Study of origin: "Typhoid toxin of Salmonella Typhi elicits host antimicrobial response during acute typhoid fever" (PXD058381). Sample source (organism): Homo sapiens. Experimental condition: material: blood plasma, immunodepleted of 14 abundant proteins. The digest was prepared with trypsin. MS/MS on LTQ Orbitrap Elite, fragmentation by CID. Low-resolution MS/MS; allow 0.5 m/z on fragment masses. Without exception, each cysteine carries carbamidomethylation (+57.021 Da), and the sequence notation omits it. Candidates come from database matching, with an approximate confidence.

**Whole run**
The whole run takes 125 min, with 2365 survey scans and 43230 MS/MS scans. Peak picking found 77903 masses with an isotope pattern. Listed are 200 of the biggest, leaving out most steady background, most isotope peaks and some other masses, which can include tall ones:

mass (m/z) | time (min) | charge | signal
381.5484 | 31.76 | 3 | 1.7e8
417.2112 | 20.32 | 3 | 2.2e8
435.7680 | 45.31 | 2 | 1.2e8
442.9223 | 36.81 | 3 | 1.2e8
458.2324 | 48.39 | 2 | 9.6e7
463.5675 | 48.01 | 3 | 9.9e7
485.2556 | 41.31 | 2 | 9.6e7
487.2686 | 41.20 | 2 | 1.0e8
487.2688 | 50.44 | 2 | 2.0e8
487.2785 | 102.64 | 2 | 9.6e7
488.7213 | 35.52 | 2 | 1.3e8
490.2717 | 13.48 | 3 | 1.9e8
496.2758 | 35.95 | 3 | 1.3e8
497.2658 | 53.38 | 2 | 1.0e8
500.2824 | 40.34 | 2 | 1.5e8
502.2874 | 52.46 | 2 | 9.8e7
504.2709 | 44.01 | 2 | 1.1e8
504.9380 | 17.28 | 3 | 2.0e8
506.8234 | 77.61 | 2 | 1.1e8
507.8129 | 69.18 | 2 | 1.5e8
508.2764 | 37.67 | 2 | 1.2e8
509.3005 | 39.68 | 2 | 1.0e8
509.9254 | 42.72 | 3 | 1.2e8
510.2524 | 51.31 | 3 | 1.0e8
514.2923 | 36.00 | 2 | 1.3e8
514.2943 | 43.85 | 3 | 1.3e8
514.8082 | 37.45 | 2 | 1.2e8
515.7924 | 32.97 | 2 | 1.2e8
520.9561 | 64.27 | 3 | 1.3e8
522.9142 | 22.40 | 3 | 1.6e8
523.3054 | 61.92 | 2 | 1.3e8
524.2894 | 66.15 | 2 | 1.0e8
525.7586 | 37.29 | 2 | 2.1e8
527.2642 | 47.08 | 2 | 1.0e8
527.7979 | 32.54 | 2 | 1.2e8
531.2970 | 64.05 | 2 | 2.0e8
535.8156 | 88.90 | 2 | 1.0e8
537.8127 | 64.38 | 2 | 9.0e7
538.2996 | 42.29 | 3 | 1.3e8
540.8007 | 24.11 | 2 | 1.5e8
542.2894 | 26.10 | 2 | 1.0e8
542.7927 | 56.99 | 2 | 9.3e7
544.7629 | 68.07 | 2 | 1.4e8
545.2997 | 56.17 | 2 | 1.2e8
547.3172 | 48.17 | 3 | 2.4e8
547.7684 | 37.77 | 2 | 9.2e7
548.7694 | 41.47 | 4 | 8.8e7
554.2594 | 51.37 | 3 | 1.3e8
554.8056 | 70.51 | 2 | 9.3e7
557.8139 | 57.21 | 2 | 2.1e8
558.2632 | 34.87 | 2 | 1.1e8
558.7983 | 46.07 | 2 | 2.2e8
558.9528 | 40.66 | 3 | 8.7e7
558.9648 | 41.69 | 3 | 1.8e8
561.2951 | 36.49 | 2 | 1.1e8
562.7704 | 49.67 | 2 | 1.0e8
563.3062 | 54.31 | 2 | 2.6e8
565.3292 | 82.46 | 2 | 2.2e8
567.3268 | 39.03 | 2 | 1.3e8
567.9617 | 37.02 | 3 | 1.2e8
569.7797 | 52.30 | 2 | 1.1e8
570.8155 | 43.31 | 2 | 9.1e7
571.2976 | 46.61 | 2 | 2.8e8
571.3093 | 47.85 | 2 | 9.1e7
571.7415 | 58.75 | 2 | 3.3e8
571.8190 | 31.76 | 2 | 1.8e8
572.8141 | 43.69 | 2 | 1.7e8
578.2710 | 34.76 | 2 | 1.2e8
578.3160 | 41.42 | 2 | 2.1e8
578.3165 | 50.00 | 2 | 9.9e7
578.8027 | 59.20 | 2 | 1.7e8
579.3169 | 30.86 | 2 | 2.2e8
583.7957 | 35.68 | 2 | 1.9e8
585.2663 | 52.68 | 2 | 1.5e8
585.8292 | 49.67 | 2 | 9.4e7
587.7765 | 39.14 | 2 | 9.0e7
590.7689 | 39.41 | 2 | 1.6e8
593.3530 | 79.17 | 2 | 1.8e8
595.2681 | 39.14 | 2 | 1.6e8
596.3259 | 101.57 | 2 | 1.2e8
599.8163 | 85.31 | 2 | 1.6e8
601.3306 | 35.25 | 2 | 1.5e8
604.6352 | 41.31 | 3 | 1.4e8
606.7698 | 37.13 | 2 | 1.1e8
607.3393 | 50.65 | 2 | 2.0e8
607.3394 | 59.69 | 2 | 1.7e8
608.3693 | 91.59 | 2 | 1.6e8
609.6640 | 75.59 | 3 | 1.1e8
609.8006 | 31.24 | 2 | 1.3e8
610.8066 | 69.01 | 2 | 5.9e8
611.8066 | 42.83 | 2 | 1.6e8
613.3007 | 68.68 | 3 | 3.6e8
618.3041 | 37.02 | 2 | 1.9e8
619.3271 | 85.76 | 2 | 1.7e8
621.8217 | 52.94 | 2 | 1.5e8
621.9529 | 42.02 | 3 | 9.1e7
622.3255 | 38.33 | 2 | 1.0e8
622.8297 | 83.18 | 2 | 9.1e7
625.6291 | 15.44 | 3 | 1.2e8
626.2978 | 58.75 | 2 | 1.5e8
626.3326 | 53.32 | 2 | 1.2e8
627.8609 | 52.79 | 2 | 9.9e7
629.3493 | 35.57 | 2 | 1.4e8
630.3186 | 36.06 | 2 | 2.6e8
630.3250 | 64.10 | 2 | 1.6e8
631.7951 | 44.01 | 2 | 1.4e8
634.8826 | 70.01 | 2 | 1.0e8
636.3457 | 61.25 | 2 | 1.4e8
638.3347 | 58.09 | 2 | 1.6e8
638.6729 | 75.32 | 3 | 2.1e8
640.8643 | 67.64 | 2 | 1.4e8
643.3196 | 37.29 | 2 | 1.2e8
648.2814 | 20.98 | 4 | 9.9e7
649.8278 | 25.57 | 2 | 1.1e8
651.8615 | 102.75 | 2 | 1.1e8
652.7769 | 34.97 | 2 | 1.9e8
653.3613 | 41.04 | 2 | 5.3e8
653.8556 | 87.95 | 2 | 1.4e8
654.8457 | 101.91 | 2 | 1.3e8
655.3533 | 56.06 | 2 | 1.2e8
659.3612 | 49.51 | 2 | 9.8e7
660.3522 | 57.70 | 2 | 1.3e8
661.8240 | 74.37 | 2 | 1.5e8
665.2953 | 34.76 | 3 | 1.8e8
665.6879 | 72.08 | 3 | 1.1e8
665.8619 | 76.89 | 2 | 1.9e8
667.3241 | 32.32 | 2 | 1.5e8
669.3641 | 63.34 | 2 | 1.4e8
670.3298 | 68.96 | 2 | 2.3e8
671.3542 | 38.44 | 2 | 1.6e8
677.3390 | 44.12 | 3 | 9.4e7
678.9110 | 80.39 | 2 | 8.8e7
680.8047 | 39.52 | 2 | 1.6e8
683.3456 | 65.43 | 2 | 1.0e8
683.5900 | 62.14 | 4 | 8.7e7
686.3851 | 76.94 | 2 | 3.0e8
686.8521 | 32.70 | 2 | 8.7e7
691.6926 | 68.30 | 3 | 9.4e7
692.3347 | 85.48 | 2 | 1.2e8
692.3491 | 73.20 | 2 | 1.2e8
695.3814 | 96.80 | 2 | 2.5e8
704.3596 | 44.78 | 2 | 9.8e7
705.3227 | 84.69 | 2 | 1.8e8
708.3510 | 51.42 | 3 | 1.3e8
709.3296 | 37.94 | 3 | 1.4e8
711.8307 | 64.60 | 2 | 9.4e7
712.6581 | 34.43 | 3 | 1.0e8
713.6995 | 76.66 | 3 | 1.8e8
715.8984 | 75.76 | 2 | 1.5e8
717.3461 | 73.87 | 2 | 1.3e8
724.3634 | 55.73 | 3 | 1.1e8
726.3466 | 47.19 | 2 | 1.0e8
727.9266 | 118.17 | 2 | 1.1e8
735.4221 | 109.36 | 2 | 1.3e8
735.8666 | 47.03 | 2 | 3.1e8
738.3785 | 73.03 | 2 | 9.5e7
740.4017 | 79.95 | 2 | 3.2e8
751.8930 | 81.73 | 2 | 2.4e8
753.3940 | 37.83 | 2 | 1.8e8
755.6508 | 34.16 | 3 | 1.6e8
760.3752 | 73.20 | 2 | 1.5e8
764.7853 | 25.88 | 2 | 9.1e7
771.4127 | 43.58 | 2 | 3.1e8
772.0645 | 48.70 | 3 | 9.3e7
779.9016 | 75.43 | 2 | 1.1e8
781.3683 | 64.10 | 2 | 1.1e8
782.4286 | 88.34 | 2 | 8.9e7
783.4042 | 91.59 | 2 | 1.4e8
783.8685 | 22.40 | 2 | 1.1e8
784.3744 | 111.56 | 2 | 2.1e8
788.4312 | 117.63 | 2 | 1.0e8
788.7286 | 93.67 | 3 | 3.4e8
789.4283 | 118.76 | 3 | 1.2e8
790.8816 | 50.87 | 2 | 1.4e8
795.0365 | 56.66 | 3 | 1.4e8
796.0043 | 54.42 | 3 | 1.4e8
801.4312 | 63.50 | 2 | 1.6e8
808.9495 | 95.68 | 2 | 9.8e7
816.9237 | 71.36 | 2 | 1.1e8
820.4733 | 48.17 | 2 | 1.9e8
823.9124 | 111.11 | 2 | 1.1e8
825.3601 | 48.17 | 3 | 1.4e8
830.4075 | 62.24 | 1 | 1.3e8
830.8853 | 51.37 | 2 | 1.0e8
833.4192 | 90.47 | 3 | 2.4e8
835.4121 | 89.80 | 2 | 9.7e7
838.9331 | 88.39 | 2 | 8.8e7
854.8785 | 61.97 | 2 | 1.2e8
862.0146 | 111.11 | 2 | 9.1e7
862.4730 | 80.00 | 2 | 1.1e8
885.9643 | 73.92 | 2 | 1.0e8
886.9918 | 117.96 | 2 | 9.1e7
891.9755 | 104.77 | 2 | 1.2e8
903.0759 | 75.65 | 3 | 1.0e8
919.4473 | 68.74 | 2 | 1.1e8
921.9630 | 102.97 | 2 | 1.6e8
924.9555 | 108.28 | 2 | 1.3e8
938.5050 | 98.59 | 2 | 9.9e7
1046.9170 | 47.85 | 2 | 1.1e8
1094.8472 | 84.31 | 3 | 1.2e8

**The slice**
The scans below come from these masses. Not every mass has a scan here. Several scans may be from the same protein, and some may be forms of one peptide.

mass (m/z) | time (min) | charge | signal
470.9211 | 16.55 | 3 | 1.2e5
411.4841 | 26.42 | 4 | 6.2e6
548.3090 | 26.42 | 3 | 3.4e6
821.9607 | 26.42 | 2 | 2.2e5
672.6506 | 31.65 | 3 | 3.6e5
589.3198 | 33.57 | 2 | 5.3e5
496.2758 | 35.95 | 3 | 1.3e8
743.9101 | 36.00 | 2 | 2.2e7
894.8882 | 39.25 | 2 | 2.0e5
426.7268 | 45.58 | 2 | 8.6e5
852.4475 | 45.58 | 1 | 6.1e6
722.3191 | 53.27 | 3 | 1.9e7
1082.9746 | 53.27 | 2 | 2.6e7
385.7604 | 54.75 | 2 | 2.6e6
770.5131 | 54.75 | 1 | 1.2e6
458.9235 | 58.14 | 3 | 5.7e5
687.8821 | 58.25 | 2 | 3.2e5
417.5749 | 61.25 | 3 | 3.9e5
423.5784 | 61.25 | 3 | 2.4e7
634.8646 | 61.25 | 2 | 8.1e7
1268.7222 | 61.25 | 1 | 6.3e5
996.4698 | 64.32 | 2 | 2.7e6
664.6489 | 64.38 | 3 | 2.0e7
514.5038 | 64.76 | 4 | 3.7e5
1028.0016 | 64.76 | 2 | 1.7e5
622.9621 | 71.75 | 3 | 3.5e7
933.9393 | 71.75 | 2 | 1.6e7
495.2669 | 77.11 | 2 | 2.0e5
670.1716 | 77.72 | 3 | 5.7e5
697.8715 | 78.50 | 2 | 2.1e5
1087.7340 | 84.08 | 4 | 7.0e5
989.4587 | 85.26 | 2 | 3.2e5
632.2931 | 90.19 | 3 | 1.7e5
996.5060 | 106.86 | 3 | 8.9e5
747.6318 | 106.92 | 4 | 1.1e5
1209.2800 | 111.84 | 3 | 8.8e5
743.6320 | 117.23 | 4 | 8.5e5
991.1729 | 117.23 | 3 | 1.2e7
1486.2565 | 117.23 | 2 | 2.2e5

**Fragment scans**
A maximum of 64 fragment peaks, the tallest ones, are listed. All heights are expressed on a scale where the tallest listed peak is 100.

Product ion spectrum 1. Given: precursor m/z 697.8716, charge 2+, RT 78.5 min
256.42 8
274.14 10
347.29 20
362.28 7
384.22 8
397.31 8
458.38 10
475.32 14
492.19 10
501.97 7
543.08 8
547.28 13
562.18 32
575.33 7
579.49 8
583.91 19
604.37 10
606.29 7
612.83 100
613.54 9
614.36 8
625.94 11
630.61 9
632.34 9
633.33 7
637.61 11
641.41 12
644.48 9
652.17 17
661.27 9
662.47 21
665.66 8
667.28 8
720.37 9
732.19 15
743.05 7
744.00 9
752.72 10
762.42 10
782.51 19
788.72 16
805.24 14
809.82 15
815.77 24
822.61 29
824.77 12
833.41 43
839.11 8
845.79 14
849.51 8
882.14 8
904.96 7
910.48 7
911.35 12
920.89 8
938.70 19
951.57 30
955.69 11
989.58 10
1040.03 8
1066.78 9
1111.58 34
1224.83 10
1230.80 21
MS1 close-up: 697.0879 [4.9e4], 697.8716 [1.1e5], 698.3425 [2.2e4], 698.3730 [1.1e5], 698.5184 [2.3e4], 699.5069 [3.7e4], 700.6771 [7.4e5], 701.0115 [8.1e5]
Call: AVLCEFISQSIK [0.99]
Peak assignments: 612.83 -> y10++; 833.41 -> b7+; 1111.58 -> y9+; 562.18 -> y5+; 951.57 -> y8+; 822.61 -> y7+; 662.47 -> y11++; 347.29 -> y3+; 475.32 -> y4+; 720.37 -> b6+

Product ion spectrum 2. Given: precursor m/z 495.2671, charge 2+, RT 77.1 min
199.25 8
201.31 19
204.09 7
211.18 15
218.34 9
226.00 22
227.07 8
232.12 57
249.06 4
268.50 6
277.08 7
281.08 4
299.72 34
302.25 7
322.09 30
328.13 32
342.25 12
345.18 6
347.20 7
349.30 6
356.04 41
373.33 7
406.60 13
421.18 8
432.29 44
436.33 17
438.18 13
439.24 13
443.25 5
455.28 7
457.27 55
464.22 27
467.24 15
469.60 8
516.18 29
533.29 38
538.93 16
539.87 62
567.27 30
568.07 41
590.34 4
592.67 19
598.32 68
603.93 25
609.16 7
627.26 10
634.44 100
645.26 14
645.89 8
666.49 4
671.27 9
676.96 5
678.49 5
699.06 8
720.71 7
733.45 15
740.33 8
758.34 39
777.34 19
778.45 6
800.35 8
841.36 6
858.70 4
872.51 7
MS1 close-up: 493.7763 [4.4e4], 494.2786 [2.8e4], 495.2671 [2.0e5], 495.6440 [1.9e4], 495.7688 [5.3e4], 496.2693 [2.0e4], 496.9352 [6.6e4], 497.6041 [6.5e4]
Call: [Formyl]-LDVTTSIGR [0.90]
Peak assignments: 634.44 -> y6+; 232.12 -> y2+; 457.27 -> b4+; 432.29 -> y4+; 356.04 -> b3+; 758.34 -> b7+; 533.29 -> y5+; 328.13 -> a3+; 733.45 -> y7+; 645.26 -> b6+; 439.24 -> b4-H2O+; 627.26 -> b6-H2O+; 740.33 -> b7-H2O+; 345.18 -> y3+

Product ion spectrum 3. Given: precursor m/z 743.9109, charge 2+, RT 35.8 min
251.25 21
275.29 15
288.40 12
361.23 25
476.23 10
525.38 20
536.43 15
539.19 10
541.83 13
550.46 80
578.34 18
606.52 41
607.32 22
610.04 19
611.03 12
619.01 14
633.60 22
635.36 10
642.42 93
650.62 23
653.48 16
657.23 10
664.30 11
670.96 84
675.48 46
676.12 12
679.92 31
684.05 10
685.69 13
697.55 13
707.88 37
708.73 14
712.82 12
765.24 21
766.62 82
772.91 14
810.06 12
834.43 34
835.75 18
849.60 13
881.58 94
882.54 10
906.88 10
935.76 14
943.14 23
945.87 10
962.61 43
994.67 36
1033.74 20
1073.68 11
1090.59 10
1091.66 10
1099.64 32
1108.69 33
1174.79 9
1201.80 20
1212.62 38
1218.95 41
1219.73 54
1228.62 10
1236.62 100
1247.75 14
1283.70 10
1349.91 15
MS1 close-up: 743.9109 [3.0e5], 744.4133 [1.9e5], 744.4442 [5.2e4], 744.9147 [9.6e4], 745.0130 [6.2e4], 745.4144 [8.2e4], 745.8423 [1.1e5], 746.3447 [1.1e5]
Call: HIQNIDIQHLAGK [0.99]
Peak assignments: 1236.62 -> y11+; 881.58 -> y8+; 642.42 -> b11++; 670.96 -> b12++; 766.62 -> y7+; 550.46 -> b9++; 1219.73 -> y11-NH3+; 675.48 -> y12++; 962.61 -> b8+; 606.52 -> b5+; 1212.62 -> b10+; 994.67 -> y9+; 834.43 -> b7+; 1108.69 -> y10+; 1099.64 -> b9+; 361.23 -> b3-H2O+ or b6++; 251.25 -> b2+; 525.38 -> y5+; 578.34 -> a5+; 653.48 -> y6+; 275.29 -> y3+; 1349.91 -> y12+; 619.01 -> y11++; 1091.66 -> y10-NH3+; 882.54 -> y8+ M+1; 476.23 -> b4-NH3+; 1283.70 -> b11+

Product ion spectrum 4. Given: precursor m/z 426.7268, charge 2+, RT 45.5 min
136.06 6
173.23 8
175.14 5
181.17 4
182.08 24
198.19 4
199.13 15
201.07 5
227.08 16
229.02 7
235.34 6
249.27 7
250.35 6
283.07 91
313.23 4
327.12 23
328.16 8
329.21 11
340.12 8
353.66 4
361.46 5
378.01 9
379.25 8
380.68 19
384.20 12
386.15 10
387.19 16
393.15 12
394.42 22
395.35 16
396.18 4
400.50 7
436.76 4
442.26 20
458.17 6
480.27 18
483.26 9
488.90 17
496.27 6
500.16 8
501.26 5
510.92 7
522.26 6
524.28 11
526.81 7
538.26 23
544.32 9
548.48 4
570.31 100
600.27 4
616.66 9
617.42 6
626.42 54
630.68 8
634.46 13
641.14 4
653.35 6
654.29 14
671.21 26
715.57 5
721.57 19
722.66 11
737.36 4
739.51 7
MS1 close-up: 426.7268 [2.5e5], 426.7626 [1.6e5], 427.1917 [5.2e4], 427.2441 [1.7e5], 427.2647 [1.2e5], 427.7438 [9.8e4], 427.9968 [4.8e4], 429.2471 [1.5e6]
Call: LSQLQTY [0.99]
Peak assignments: 570.31 -> b5+; 283.07 -> y2+; 182.08 -> y1+; 442.26 -> b4+; 654.29 -> b6-NH3+; 393.15 -> y3-H2O+; 329.21 -> b3+; 524.28 -> y4+; 653.35 -> b6-H2O+; 136.06 -> Y immonium; 201.07 -> b2+

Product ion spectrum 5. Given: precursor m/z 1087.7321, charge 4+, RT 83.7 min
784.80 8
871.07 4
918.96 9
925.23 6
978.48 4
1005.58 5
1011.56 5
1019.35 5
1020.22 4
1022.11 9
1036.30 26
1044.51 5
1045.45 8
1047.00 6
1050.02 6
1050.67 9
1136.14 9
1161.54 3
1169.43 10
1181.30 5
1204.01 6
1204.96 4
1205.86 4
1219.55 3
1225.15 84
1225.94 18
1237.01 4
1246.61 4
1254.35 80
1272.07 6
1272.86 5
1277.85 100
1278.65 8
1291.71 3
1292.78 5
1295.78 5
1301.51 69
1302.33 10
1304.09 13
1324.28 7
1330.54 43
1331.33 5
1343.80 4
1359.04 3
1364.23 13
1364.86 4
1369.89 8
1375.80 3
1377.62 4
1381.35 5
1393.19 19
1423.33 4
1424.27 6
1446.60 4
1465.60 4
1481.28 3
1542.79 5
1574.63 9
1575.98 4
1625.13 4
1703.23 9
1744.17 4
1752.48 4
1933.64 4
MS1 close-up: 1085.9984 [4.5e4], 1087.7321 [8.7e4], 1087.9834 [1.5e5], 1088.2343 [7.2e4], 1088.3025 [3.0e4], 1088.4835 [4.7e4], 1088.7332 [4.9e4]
Call: GISTSAASPAVGTVGMDM[Oxidation]DEDDDFSKWNFYYSPQSSPDKK via the M+1 peak [0.60]
Peak assignments: 1277.85 -> y34+++; 1225.15 -> y32+++; 1254.35 -> y33+++; 1301.51 -> b26++ or y35+++; 1330.54 -> y36+++; 1393.19 -> y38+++; 1364.23 -> y37+++; 1574.63 -> y26++; 1703.23 -> y29++; 1136.14 -> y29+++; 1542.79 -> y13-H2O+; 1237.01 -> b25++; 1423.33 -> y23++; 1446.60 -> y12+

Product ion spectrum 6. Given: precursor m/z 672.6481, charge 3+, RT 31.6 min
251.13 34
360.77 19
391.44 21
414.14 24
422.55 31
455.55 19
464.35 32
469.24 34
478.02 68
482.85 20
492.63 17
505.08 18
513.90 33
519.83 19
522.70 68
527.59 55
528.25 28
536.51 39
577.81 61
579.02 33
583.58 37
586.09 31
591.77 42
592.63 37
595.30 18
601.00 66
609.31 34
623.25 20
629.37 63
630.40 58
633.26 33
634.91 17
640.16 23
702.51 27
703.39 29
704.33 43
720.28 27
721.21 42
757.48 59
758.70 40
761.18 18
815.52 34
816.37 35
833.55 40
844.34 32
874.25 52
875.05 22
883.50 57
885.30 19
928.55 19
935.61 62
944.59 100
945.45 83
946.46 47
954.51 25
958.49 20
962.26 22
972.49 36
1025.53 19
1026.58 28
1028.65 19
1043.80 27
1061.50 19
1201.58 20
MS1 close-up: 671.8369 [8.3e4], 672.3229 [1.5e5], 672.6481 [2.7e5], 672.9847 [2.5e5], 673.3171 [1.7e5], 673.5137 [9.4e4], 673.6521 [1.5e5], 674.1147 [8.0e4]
Call: unidentified

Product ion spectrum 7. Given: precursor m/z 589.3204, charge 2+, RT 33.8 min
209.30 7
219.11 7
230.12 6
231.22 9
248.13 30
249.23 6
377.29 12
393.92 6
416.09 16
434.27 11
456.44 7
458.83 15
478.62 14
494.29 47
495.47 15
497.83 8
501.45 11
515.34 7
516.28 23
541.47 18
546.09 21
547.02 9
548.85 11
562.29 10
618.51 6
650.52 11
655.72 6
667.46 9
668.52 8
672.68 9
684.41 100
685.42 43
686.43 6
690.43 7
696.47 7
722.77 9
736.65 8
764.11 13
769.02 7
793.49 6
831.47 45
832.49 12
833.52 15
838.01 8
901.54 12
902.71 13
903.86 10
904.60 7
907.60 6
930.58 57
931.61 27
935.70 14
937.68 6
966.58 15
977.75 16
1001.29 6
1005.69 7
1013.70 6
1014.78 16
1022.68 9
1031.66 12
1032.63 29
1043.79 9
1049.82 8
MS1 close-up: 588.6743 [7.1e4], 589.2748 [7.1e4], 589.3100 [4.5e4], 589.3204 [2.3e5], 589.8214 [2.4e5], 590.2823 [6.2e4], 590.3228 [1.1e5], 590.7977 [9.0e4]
Call: RNNALDFVTK [0.99]
Peak assignments: 684.41 -> b6+; 930.58 -> b8+; 494.29 -> y4+; 831.47 -> b7+; 685.42 -> b6+ M+1; 248.13 -> y2+; 931.61 -> b8+ M+1; 495.47 -> y4+ M+1; 1031.66 -> b9+; 832.49 -> b7+ M+1; 231.22 -> y2-NH3+; 667.46 -> b6-NH3+; 456.44 -> b4+; 793.49 -> y7+; 907.60 -> y8+; 230.12 -> y2-H2O+; 1013.70 -> b9-H2O+

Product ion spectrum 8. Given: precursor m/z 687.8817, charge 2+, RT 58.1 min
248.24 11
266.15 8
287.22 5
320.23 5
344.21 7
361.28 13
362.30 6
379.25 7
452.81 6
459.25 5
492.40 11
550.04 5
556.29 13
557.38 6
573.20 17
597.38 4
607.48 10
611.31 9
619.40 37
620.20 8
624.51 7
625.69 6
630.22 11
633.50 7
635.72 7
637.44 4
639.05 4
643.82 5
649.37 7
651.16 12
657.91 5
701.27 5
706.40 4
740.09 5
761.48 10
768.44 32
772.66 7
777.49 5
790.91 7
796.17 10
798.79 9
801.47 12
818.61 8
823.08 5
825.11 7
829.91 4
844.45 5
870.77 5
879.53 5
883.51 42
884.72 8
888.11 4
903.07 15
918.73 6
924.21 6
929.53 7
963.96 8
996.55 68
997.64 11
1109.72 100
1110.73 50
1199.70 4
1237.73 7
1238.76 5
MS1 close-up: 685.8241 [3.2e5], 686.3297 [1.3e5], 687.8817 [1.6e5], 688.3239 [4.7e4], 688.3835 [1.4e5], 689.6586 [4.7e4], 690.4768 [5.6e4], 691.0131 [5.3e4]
Call: HKLIDVISMYR [0.99]
Peak assignments: 1109.72 -> y9+; 996.55 -> y8+; 1110.73 -> y9+ M+1; 883.51 -> y7+; 619.40 -> y10++; 768.44 -> y6+; 361.28 -> b3-H2O+; 556.29 -> y4+; 801.47 -> b7-H2O+; 997.64 -> y8+ M+1; 492.40 -> b4+; 248.24 -> b2-H2O+; 607.48 -> b5+; 266.15 -> b2+; 1237.73 -> y10+; 379.25 -> b3+; 557.38 -> y4+ M+1; 1238.76 -> y10+ M+1; 320.23 -> y2-H2O+; 706.40 -> b6+

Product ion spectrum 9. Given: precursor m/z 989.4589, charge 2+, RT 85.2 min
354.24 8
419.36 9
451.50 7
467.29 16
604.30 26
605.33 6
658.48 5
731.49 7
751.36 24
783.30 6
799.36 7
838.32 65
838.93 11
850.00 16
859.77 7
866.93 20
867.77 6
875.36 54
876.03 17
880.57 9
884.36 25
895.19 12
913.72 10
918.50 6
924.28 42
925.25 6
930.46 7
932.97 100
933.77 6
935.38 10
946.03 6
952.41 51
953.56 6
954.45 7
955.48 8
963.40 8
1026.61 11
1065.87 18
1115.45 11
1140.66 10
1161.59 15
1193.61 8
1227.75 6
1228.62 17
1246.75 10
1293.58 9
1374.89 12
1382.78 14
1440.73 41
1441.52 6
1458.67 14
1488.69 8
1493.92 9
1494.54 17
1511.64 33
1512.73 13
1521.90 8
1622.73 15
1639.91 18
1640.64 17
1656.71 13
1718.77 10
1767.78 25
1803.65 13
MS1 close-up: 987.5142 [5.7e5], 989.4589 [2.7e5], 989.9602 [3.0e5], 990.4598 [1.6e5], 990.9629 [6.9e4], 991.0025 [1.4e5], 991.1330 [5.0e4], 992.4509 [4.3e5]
Call: LPQQAN[Ammonia-loss]DYLNSFNWER [0.75]
Peak assignments: 932.97 -> y15++; 838.32 -> y6+; 875.36 -> y14-H2O++; 952.41 -> y7+; 1440.73 -> y11+; 1511.64 -> y12+; 604.30 -> y4+; 884.36 -> y14++; 1767.78 -> y14+; 751.36 -> y5+; 1639.91 -> y13+; 1494.54 -> y12-NH3+; 1228.62 -> y9+; 467.29 -> b4+; 1622.73 -> y13-NH3+; 1512.73 -> y12+ M+1; 1656.71 -> b14-H2O+; 1026.61 -> b9+; 1140.66 -> b10+; 935.38 -> y7-NH3+; 1488.69 -> b13+; 953.56 -> y7+ M+1; 605.33 -> y4+ M+1; 1227.75 -> b11+

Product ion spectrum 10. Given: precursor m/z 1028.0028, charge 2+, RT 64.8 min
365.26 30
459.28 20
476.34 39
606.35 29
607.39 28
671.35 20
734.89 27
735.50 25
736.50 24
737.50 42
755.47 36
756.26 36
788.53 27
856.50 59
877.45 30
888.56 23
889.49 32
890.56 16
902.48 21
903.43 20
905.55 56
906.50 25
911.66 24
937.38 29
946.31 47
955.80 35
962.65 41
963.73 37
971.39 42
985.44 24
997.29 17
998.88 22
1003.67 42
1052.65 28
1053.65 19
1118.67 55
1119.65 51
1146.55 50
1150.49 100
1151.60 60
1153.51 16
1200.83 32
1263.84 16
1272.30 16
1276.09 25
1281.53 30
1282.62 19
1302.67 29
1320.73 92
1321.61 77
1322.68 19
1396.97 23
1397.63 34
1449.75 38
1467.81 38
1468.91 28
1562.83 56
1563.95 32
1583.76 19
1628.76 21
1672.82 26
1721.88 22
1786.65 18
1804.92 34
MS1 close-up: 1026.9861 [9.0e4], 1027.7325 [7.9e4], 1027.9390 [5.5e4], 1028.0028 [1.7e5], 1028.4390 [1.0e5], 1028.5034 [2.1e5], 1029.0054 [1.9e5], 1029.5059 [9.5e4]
Call: no confident match

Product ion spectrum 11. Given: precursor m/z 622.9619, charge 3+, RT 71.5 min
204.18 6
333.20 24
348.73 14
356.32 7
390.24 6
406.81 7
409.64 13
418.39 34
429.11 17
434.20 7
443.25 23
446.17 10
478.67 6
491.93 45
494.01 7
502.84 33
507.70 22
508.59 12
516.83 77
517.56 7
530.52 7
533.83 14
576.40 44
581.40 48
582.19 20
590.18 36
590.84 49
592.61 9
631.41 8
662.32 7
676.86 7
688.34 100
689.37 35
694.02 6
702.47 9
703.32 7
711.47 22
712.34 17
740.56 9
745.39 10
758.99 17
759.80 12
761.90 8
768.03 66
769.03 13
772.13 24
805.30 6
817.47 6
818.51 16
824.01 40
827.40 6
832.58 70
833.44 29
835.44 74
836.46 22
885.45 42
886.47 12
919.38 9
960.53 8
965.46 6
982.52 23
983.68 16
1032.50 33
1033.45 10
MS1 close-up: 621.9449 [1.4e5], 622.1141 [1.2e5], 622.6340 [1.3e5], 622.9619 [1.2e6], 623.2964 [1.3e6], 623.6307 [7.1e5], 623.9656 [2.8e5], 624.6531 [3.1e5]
Call: TEHGSEMLFFGNAIEGK [0.99]
Peak assignments: 688.34 -> y7+; 516.83 -> b9++; 835.44 -> y8+; 832.58 -> b15++; 768.03 -> b14++; 581.40 -> b10-H2O++; 491.93 -> y9++; 885.45 -> b8+; 590.18 -> b10++; 689.37 -> y7+ M+1; 418.39 -> y8++; 1032.50 -> b9+; 333.20 -> y3+; 443.25 -> b8++; 982.52 -> y9+; 507.70 -> b9-H2O++; 711.47 -> b13++; 836.46 -> y8+ M+1; 758.99 -> b14-H2O++; 983.68 -> y9+ M+1; 886.47 -> b8+ M+1; 446.17 -> y4+; 1033.45 -> b9+ M+1; 702.47 -> b13-H2O++; 631.41 -> y6+; 434.20 -> b8-H2O++; 204.18 -> y2+; 965.46 -> y9-NH3+; 817.47 -> y8-H2O+

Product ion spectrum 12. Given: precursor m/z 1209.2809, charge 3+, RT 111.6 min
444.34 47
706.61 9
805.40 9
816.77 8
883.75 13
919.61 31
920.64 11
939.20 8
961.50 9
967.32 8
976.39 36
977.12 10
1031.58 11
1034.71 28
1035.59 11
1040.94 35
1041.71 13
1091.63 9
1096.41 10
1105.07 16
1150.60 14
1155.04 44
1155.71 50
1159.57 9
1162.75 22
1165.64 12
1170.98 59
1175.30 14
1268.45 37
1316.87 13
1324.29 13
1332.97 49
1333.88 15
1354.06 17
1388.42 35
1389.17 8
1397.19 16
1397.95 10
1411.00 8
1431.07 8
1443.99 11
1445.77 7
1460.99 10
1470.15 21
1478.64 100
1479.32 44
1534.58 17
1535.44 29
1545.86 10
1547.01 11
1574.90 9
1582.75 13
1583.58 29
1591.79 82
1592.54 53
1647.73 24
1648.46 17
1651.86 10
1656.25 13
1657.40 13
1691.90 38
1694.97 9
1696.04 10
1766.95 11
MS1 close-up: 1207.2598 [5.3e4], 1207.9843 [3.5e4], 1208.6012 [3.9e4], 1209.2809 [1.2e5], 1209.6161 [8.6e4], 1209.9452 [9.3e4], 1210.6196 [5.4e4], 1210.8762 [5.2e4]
Call: DKAQNLYQELLTQEGQASFQ[Deamidated]GLKDNVFDGLVR [0.40]; else DKAQNLYQELLTQEGQ[Deamidated]ASFQGLKDNVFDGLVR [0.30]; else DKAQNLYQELLTQEGQASFQGLKDN[Deamidated]VFDGLVR [0.10]
These differ only in where the modification sits.
Peak assignments, assuming the first: 1478.64 -> y26++; 1591.79 -> b28++; 1592.54 -> y28++; 1155.71 -> y21++; 1332.97 -> y12+; 444.34 -> y4+; 1691.90 -> y30++; 1268.45 -> y23++; 976.39 -> y18++; 1040.94 -> y19++; 1388.42 -> y25-H2O++; 919.61 -> y8+; 1535.44 -> y27++; 1034.71 -> y9+; 1162.75 -> y10+; 1534.58 -> b27++; 1397.19 -> y25++; 1333.88 -> y12+ M+1; 1324.29 -> y24-H2O++; 1656.25 -> y29++; 1316.87 -> b11+; 1035.59 -> y9+ M+1; 920.64 -> y8+ M+1; 1766.95 -> y16+; 1547.01 -> b13+ M+1; 1460.99 -> b26++; 1545.86 -> b13+; 706.61 -> y6+; 961.50 -> b8+; 939.20 -> y17-H2O++

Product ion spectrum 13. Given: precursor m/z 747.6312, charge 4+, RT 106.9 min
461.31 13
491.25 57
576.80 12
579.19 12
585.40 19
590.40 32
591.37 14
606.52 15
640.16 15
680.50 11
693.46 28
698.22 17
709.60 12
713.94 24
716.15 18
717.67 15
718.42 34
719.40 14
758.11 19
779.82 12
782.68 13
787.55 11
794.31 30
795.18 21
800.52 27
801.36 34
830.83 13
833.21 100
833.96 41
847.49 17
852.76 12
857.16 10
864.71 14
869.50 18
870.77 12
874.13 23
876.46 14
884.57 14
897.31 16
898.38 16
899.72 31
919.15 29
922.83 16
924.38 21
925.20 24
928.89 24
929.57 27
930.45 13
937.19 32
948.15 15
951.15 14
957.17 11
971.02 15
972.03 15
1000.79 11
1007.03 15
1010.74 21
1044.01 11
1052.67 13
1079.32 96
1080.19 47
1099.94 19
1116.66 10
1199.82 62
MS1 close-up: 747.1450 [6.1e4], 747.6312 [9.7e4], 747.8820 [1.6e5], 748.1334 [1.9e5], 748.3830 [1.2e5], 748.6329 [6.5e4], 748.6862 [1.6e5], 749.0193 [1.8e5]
Call: LNDLNSVLVM[Oxidation]PTFHVPFTDLQVPSCK [0.90]
Peak assignments: 1079.32 -> b19++; 1199.82 -> b21++; 491.25 -> y4+; 718.42 -> y6+; 590.40 -> y5+; 937.19 -> y16++; 1010.74 -> y17++; 869.50 -> b8+; 971.02 -> b17++; 719.40 -> y6+ M+1; 591.37 -> y5+ M+1; 1116.66 -> y19++

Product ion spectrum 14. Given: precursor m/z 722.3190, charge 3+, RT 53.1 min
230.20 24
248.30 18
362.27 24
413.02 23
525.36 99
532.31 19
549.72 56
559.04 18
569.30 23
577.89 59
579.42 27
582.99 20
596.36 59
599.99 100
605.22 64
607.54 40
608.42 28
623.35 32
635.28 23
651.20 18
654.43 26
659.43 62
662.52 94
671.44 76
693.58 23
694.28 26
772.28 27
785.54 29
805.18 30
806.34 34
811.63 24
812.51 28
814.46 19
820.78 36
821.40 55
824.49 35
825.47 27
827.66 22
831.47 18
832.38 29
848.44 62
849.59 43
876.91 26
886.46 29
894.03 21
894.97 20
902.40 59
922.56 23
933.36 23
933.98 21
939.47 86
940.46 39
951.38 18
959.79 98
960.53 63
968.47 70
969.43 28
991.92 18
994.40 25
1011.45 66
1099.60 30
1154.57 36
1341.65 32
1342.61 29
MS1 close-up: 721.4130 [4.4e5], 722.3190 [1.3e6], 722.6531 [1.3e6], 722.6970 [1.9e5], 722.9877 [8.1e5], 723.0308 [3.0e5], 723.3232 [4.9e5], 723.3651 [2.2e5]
Call: TQFNNNEYSQDLDAYNTK [0.99]
Peak assignments: 525.36 -> y4+; 959.79 -> b16++; 662.52 -> b11-H2O++; 939.47 -> y8+; 671.44 -> b11++; 968.47 -> y16++; 1011.45 -> b8+; 605.22 -> b5+; 848.44 -> b7+; 659.43 -> y11++; 902.40 -> b15++; 596.36 -> y5+; 577.89 -> y10++; 549.72 -> b9++; 849.59 -> b7+ M+1; 940.46 -> y8+ M+1; 1154.57 -> y10+; 820.78 -> b14++; 824.49 -> y7+; 1341.65 -> b11+; 1342.61 -> b11+ M+1; 785.54 -> b13++; 579.42 -> y5-NH3+; 694.28 -> y6-NH3+; 994.40 -> b8-NH3+; 230.20 -> b2+; 362.27 -> y3+; 413.02 -> y7++; 248.30 -> y2+; 831.47 -> b7-NH3+

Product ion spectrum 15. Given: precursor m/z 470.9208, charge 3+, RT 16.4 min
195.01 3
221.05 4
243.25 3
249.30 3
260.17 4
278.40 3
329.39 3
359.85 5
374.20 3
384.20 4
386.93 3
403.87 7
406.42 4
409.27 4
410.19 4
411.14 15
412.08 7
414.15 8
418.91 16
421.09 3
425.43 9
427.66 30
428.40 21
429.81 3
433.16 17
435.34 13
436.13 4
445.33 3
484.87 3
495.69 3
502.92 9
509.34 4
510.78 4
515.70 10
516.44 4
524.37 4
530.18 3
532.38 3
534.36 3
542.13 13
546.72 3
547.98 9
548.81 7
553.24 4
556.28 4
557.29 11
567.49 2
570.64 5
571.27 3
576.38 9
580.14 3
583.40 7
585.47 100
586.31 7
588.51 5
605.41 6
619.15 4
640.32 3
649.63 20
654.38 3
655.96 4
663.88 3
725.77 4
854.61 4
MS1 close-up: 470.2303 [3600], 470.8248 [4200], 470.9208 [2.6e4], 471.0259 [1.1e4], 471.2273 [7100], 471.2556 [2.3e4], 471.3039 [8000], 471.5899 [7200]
Call: LKSLDEHYHIR [0.99]
Peak assignments: 585.47 -> y9++; 427.66 -> y6++; 649.63 -> y10++; 418.91 -> y6-H2O++; 542.13 -> y8++; 557.29 -> b5+; 576.38 -> y9-H2O++; 425.43 -> y3+; 588.51 -> y4+; 854.61 -> y6+; 329.39 -> b3+

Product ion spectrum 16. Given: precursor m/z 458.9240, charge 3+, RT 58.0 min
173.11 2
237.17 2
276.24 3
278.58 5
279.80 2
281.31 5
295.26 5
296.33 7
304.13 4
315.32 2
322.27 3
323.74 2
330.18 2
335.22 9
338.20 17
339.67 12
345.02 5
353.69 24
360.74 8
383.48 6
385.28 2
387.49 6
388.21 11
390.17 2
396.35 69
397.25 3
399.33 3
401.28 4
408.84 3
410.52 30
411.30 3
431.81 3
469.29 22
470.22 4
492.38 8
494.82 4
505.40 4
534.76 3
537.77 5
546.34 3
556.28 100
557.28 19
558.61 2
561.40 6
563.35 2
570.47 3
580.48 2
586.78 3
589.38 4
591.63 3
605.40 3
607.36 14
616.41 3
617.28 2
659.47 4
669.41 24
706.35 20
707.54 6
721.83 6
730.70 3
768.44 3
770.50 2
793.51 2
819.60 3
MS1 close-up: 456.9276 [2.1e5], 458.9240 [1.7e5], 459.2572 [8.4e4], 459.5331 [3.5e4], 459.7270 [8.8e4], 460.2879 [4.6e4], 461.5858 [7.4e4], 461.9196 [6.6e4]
Same neutral mass as scan 8, at another charge and at about the same time. The peaks in common include that scan's b4+, b5+, b6+, y4+ and y6+.
Call: HKLIDVISMYR [0.99]
Peak assignments: 556.28 -> y4+; 410.52 -> b7++; 669.41 -> y5+; 353.69 -> b6++; 469.29 -> y3+; 706.35 -> b6+; 557.28 -> y4+ M+1; 338.20 -> y2+; 607.36 -> b5+; 335.22 -> y5++; 492.38 -> b4+; 707.54 -> b6+ M+1; 470.22 -> y3+ M+1; 589.38 -> b5-H2O+; 768.44 -> y6+; 819.60 -> b7+

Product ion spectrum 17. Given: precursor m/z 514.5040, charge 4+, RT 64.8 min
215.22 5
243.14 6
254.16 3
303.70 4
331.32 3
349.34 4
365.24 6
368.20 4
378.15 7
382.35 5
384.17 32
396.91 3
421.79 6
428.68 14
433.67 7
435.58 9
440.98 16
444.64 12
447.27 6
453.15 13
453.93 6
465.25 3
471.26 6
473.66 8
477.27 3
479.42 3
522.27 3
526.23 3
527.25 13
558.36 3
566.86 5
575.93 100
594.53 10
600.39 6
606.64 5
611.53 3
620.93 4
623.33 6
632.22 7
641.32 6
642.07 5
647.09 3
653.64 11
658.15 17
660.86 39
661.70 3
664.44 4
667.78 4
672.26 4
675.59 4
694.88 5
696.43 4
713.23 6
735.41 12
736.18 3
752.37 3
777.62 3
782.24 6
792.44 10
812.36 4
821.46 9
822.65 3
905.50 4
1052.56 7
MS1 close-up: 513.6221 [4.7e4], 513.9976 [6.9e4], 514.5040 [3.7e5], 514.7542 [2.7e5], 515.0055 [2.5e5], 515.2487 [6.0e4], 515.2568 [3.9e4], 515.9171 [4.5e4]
Call: NHLQLEGLFFTN[Ammonia-loss]GEHTSK [0.55]
Peak assignments: 575.93 -> y10++; 660.86 -> y12++; 384.17 -> y10+++; 658.15 -> y6+; 440.98 -> y12+++; 428.68 -> y8++; 527.25 -> b9++; 453.15 -> b8++; 735.41 -> b6+; 792.44 -> b7+ or b14++; 1052.56 -> b9+; 600.39 -> b10++; 365.24 -> b3+; 905.50 -> b8+

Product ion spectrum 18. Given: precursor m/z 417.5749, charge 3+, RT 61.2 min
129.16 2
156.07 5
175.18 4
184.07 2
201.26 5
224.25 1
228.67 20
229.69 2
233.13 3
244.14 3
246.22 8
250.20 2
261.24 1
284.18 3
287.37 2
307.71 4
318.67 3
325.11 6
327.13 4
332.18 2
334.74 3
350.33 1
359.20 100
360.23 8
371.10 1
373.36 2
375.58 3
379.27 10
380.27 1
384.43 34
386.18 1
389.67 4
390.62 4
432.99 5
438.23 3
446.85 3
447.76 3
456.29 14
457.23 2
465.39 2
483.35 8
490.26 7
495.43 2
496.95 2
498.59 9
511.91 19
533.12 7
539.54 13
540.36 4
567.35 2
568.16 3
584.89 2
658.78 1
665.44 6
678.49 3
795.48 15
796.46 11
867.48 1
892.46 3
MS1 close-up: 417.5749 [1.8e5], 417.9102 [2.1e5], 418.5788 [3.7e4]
Call: unknown

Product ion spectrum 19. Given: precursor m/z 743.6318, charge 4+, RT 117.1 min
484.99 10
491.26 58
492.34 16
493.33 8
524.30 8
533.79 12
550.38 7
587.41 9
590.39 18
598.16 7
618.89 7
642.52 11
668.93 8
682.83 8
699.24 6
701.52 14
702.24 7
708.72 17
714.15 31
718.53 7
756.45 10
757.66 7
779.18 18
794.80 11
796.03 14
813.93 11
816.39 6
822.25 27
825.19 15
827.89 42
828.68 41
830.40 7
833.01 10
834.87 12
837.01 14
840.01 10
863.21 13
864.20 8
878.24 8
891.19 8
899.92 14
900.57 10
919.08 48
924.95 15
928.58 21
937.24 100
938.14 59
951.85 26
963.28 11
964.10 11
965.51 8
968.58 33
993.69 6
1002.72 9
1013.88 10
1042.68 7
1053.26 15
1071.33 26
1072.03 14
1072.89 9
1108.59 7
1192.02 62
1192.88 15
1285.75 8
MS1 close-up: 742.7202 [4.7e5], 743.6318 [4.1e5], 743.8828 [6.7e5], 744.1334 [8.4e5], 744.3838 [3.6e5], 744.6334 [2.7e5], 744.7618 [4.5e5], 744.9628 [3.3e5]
Compared with scan 13, the neutral mass is about 16.00 Da lighter. Shared peaks include scan 13's y4+, y5+, y6+ and y16++. Moved by the same mass, divided by the ion's charge: scan 13's b17++ to 963.28, b19++ to 1071.33, b21++ to 1192.02, y17++ to 1002.72, y19++ to 1108.59.
Call: LNDLNSVLVMPTFHVPFTDLQVPSCK [0.90]
Peak assignments: 937.24 -> y16++; 1192.02 -> b21++; 491.26 -> y4+; 968.58 -> b9+; 714.15 -> b13-H2O++; 1071.33 -> b19++; 590.39 -> y5+; 492.34 -> y4+ M+1; 963.28 -> b17++; 1013.88 -> b18++; 756.45 -> b7+; 1002.72 -> y17++; 668.93 -> y17+++; 524.30 -> y9++; 598.16 -> y10++; 1108.59 -> y19++; 718.53 -> y6+; 993.69 -> y17-H2O++

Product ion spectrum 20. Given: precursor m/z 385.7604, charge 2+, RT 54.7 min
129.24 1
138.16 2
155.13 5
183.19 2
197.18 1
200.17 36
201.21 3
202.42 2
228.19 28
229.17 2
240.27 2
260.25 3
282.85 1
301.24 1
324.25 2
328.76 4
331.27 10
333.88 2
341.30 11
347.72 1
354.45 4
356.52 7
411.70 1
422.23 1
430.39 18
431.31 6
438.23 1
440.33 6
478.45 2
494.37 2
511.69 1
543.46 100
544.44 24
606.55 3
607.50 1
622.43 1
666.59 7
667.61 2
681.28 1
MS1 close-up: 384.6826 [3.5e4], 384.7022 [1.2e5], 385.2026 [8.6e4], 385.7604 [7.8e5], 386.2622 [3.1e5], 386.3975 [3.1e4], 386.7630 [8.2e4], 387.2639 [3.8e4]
Call: NLLVALK [0.99]
Peak assignments: 543.46 -> y5+; 200.17 -> a2+; 228.19 -> b2+; 544.44 -> y5+ M+1; 430.39 -> y4+; 341.30 -> b3+; 331.27 -> y3+; 440.33 -> b4+; 431.31 -> y4+ M+1; 328.76 -> y6++; 260.25 -> y2+; 606.55 -> b6-H2O+; 494.37 -> b5-NH3+

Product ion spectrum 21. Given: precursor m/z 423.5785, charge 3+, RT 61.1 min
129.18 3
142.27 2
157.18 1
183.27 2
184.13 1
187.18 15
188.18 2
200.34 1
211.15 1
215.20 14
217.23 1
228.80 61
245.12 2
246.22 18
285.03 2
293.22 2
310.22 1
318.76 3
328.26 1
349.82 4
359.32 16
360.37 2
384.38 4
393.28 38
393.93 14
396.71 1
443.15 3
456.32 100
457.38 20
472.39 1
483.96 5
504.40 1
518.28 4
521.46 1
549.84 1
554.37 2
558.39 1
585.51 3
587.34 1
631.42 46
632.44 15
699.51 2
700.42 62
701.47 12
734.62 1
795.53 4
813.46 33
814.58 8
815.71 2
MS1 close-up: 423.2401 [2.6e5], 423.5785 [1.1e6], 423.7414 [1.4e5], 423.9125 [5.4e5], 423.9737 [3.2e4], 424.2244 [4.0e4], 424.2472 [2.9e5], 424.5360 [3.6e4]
Call: DLKVEDIPLAR [0.99]
Peak assignments: 456.32 -> y4+ or b4+; 700.42 -> b6+; 228.80 -> b4++ or y4++; 813.46 -> y7+ or b7+; 246.22 -> y2+; 359.32 -> y3+; 701.47 -> b6+ M+1; 585.51 -> b5+; 360.37 -> y3+ M+1

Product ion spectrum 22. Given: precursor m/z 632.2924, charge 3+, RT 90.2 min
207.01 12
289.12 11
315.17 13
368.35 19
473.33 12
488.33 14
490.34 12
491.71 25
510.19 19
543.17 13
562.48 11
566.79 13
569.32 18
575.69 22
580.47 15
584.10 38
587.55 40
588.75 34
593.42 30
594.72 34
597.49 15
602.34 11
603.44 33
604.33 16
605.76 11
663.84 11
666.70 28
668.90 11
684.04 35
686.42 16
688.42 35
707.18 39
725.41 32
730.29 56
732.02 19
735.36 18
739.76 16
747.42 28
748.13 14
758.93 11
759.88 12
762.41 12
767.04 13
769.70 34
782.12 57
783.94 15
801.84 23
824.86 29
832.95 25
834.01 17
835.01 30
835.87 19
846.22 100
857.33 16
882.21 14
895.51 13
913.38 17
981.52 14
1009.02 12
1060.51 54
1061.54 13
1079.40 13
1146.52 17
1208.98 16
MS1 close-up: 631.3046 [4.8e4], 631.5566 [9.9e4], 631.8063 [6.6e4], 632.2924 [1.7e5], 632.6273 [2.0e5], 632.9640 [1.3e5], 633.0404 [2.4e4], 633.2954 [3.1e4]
Relative to scan 11, the neutral mass is about 27.99 Da heavier. Shared peaks include scan 11's y7+ and y9++. Shifted by that mass, divided by the ion's charge: scan 11's b8+ to 913.38, b9+ to 1060.51, b13++ to 725.41, b14++ to 782.12, b15++ to 846.22.
Call: [Formyl]-TEHGSEMLFFGNAIEGK [0.65]; else TEHGS[Formyl]EMLFFGNAIEGK [0.20]
These differ only in where the modification sits.
Peak assignments, assuming the first: 846.22 -> b15++; 782.12 -> b14++; 1060.51 -> b9+; 688.42 -> y7+; 725.41 -> b13++; 491.71 -> y9++; 368.35 -> a3+; 913.38 -> b8+; 1061.54 -> b9+ M+1; 315.17 -> y3-H2O+

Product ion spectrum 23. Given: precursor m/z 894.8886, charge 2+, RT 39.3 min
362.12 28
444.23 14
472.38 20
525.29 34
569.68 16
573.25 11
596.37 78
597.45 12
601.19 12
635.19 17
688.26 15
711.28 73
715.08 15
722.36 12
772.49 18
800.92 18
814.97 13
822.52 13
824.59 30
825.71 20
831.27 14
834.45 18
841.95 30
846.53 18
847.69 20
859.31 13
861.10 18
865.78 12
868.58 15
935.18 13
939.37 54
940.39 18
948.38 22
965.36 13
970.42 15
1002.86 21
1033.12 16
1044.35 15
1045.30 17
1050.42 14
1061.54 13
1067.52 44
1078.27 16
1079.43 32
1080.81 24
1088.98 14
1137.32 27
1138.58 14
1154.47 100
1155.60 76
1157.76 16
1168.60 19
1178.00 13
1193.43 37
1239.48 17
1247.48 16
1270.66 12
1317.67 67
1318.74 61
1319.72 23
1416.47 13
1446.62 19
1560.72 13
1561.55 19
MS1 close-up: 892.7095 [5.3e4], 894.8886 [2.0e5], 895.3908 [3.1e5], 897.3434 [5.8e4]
Relative to scan 14, this peptide measures about 376.17 Da lighter. Shared peaks include that scan's y3+, y4+, y5+, y7+, y8+ and y10+. Shifted by that mass: that scan's b7+ to 472.38 (b4+ here), b8+ to 635.19 (b5+ here), b11+ to 965.36 (b8+ here).
Call: NNNEYSQDLDAYNTK [0.99]
Peak assignments: 1154.47 -> y10+; 596.37 -> y5+; 1155.60 -> y10+ M+1; 711.28 -> y6+; 1317.67 -> y11+; 1318.74 -> y11+ M+1; 939.37 -> y8+; 1067.52 -> y9+; 1193.43 -> b10+; 525.29 -> y4+; 824.59 -> y7+; 362.12 -> y3+; 948.38 -> b8-NH3+; 472.38 -> b4+; 825.71 -> y7+ M+1; 1446.62 -> y12+; 940.39 -> y8+ M+1; 635.19 -> b5+; 1078.27 -> b9+; 1247.48 -> b11-NH3+; 1050.42 -> y9-NH3+ or a9+; 444.23 -> a4+; 1061.54 -> b9-NH3+; 1560.72 -> y13+; 965.36 -> b8+; 722.36 -> b6+; 597.45 -> y5+ M+1

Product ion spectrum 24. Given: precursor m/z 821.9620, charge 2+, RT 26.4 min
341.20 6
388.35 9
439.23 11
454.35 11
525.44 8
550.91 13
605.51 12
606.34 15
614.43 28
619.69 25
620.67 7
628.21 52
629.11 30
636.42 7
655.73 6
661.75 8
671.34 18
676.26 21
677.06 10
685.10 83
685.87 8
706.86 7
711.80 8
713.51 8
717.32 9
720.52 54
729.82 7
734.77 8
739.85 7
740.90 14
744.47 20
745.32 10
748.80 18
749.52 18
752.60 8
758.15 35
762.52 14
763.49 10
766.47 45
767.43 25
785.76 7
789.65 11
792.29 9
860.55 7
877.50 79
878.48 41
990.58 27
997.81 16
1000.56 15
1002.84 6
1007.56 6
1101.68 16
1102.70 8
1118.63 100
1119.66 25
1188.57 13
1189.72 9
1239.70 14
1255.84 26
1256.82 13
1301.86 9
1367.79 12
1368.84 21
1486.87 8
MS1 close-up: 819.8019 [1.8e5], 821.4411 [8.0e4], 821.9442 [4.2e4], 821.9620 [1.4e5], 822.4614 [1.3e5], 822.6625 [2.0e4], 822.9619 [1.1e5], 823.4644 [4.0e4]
Compared with scan 3, the neutral mass is about 156.10 Da heavier. Shared peaks include that scan's y5+ and y7+. Shifted by that mass: that scan's b5+ to 762.52 (b6+ here), b7+ to 990.58 (b8+ here), b8+ to 1118.63 (b9+ here), b9+ to 1255.84 (b10+ here), b10+ to 1368.84 (b11+ here).
Call: RHIQNIDIQHLAGK [0.99]
Peak assignments: 1118.63 -> b9+; 685.10 -> b11++; 877.50 -> b7+; 720.52 -> b12++; 766.47 -> y7+; 878.48 -> b7+ M+1; 990.58 -> b8+; 1255.84 -> b10+; 767.43 -> y7+ M+1; 1119.66 -> b9+ M+1; 1368.84 -> b11+; 744.47 -> b6-H2O+; 1101.68 -> b9-NH3+; 762.52 -> b6+; 1256.82 -> b10+ M+1; 439.23 -> b7++; 745.32 -> b6-H2O+ M+1; 388.35 -> y4+; 1486.87 -> y13+; 525.44 -> y5+; 1102.70 -> b9-NH3+ M+1; 860.55 -> b7-NH3+; 636.42 -> y6-NH3+

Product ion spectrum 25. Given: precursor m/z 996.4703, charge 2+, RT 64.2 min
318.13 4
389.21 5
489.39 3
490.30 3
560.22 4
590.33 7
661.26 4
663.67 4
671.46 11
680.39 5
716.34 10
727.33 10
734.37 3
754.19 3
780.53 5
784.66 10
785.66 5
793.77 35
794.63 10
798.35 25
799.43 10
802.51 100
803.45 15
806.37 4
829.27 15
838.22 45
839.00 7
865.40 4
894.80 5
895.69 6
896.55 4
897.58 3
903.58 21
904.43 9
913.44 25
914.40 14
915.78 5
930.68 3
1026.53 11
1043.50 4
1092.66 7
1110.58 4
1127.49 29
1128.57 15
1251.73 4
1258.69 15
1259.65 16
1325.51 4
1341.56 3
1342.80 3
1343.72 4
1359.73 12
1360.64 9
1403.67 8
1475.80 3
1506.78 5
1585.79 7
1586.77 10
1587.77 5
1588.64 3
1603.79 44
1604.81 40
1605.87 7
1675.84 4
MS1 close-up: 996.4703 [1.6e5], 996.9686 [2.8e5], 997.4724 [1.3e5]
Call: SVMAPFTMTIDAHTNGNGK [0.99]
Peak assignments: 802.51 -> y15++; 838.22 -> y16++ or b16++; 1603.79 -> y15+; 1604.81 -> y15+ M+1; 793.77 -> y15-H2O++; 1127.49 -> y11+; 913.44 -> y9+; 798.35 -> y8+; 903.58 -> y17++; 1258.69 -> y12+; 1128.57 -> y11+ M+1; 914.40 -> y9+ M+1; 1359.73 -> y13+; 671.46 -> y13-H2O++; 1026.53 -> y10+; 799.43 -> y8+ M+1; 1586.77 -> y15-NH3+; 716.34 -> b7-H2O+; 727.33 -> y7+; 1360.64 -> y13+ M+1; 590.33 -> y6+; 1585.79 -> y15-H2O+; 389.21 -> b4+; 780.53 -> y8-H2O+; 1506.78 -> y14+; 680.39 -> y13++; 1587.77 -> y15-NH3+ M+1; 1110.58 -> y11-NH3+; 865.40 -> b8+; 489.39 -> y5+; 1341.56 -> y13-H2O+; 734.37 -> b7+; 1475.80 -> a14+

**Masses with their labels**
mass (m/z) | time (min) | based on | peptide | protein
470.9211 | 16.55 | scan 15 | LKSLDEHYHIR | APOB
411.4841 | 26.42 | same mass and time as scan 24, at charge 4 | RHIQNIDIQHLAGK | APOB
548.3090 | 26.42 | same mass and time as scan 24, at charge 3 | RHIQNIDIQHLAGK | APOB
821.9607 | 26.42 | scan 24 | RHIQNIDIQHLAGK | APOB
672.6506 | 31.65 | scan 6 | unknown | -
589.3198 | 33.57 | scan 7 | RNNALDFVTK | APOB
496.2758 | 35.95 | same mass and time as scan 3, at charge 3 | HIQNIDIQHLAGK | APOB
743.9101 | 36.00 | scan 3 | HIQNIDIQHLAGK | APOB
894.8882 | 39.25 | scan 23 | NNNEYSQDLDAYNTK | APOB
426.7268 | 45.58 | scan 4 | LSQLQTY | APOB
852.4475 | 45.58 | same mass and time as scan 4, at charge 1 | LSQLQTY | APOB
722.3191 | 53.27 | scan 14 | TQFNNNEYSQDLDAYNTK | APOB
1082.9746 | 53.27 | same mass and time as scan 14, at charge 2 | TQFNNNEYSQDLDAYNTK | APOB
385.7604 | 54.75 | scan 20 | NLLVALK | APOB
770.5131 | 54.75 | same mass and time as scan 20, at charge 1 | NLLVALK | APOB
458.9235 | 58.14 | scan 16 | HKLIDVISMYR | APOB
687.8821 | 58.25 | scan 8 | HKLIDVISMYR | APOB
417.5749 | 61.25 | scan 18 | unknown | -
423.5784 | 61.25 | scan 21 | DLKVEDIPLAR | APOB
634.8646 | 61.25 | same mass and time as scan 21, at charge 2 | DLKVEDIPLAR | APOB
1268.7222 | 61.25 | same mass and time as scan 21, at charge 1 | DLKVEDIPLAR | APOB
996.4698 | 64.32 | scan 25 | SVMAPFTMTIDAHTNGNGK | APOB
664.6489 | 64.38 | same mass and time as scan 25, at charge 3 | SVMAPFTMTIDAHTNGNGK | APOB
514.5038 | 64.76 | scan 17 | NHLQLEGLFFTN[Ammonia-loss]GEHTSK (uncertain) | APOB, if the peptide is right
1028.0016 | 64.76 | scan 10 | unknown | -
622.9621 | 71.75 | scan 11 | TEHGSEMLFFGNAIEGK | APOB
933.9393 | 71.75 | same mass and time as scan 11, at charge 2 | TEHGSEMLFFGNAIEGK | APOB
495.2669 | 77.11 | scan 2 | [Formyl]-LDVTTSIGR | APOB
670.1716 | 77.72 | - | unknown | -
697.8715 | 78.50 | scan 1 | AVLCEFISQSIK | APOB
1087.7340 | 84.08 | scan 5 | GISTSAASPAVGTVGMDM[Oxidation]DEDDDFSKWNFYYSPQSSPDKK via the M+1 peak (uncertain) | APOB, if the peptide is right
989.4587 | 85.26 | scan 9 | LPQQAN[Ammonia-loss]DYLNSFNWER (uncertain) | APOB, if the peptide is right
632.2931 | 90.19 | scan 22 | [Formyl]-TEHGSEMLFFGNAIEGK (site uncertain) | APOB
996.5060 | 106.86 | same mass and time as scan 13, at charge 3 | LNDLNSVLVM[Oxidation]PTFHVPFTDLQVPSCK | APOB
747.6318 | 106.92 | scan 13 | LNDLNSVLVM[Oxidation]PTFHVPFTDLQVPSCK | APOB
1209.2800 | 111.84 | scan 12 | DKAQNLYQELLTQEGQASFQ[Deamidated]GLKDNVFDGLVR (site uncertain) | APOB
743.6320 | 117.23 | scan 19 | LNDLNSVLVMPTFHVPFTDLQVPSCK | APOB
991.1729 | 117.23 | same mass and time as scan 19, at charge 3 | LNDLNSVLVMPTFHVPFTDLQVPSCK | APOB
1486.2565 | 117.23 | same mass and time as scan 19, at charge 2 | LNDLNSVLVMPTFHVPFTDLQVPSCK | APOB

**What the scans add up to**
- Scans 1, 2, 3, 4, 7, 8, 11, 12, 13, 14, 15, 16, 19, 20, 21, 22, 23, 24 and 25: 16 peptides of Apolipoprotein B-100 (APOB, P04114). These scans cover residues 1898-1916, 1985-2002, 2171-2177, 2209-2219, 2271-2284, 2695-2705, 2837-2853, 3191-3202, 3212-3221, 3690-3698, 3737-3762, 4146-4177, 4260-4270 and 4413-4419 of its 4563 residues. Scans 5, 9 and 17 may belong here too.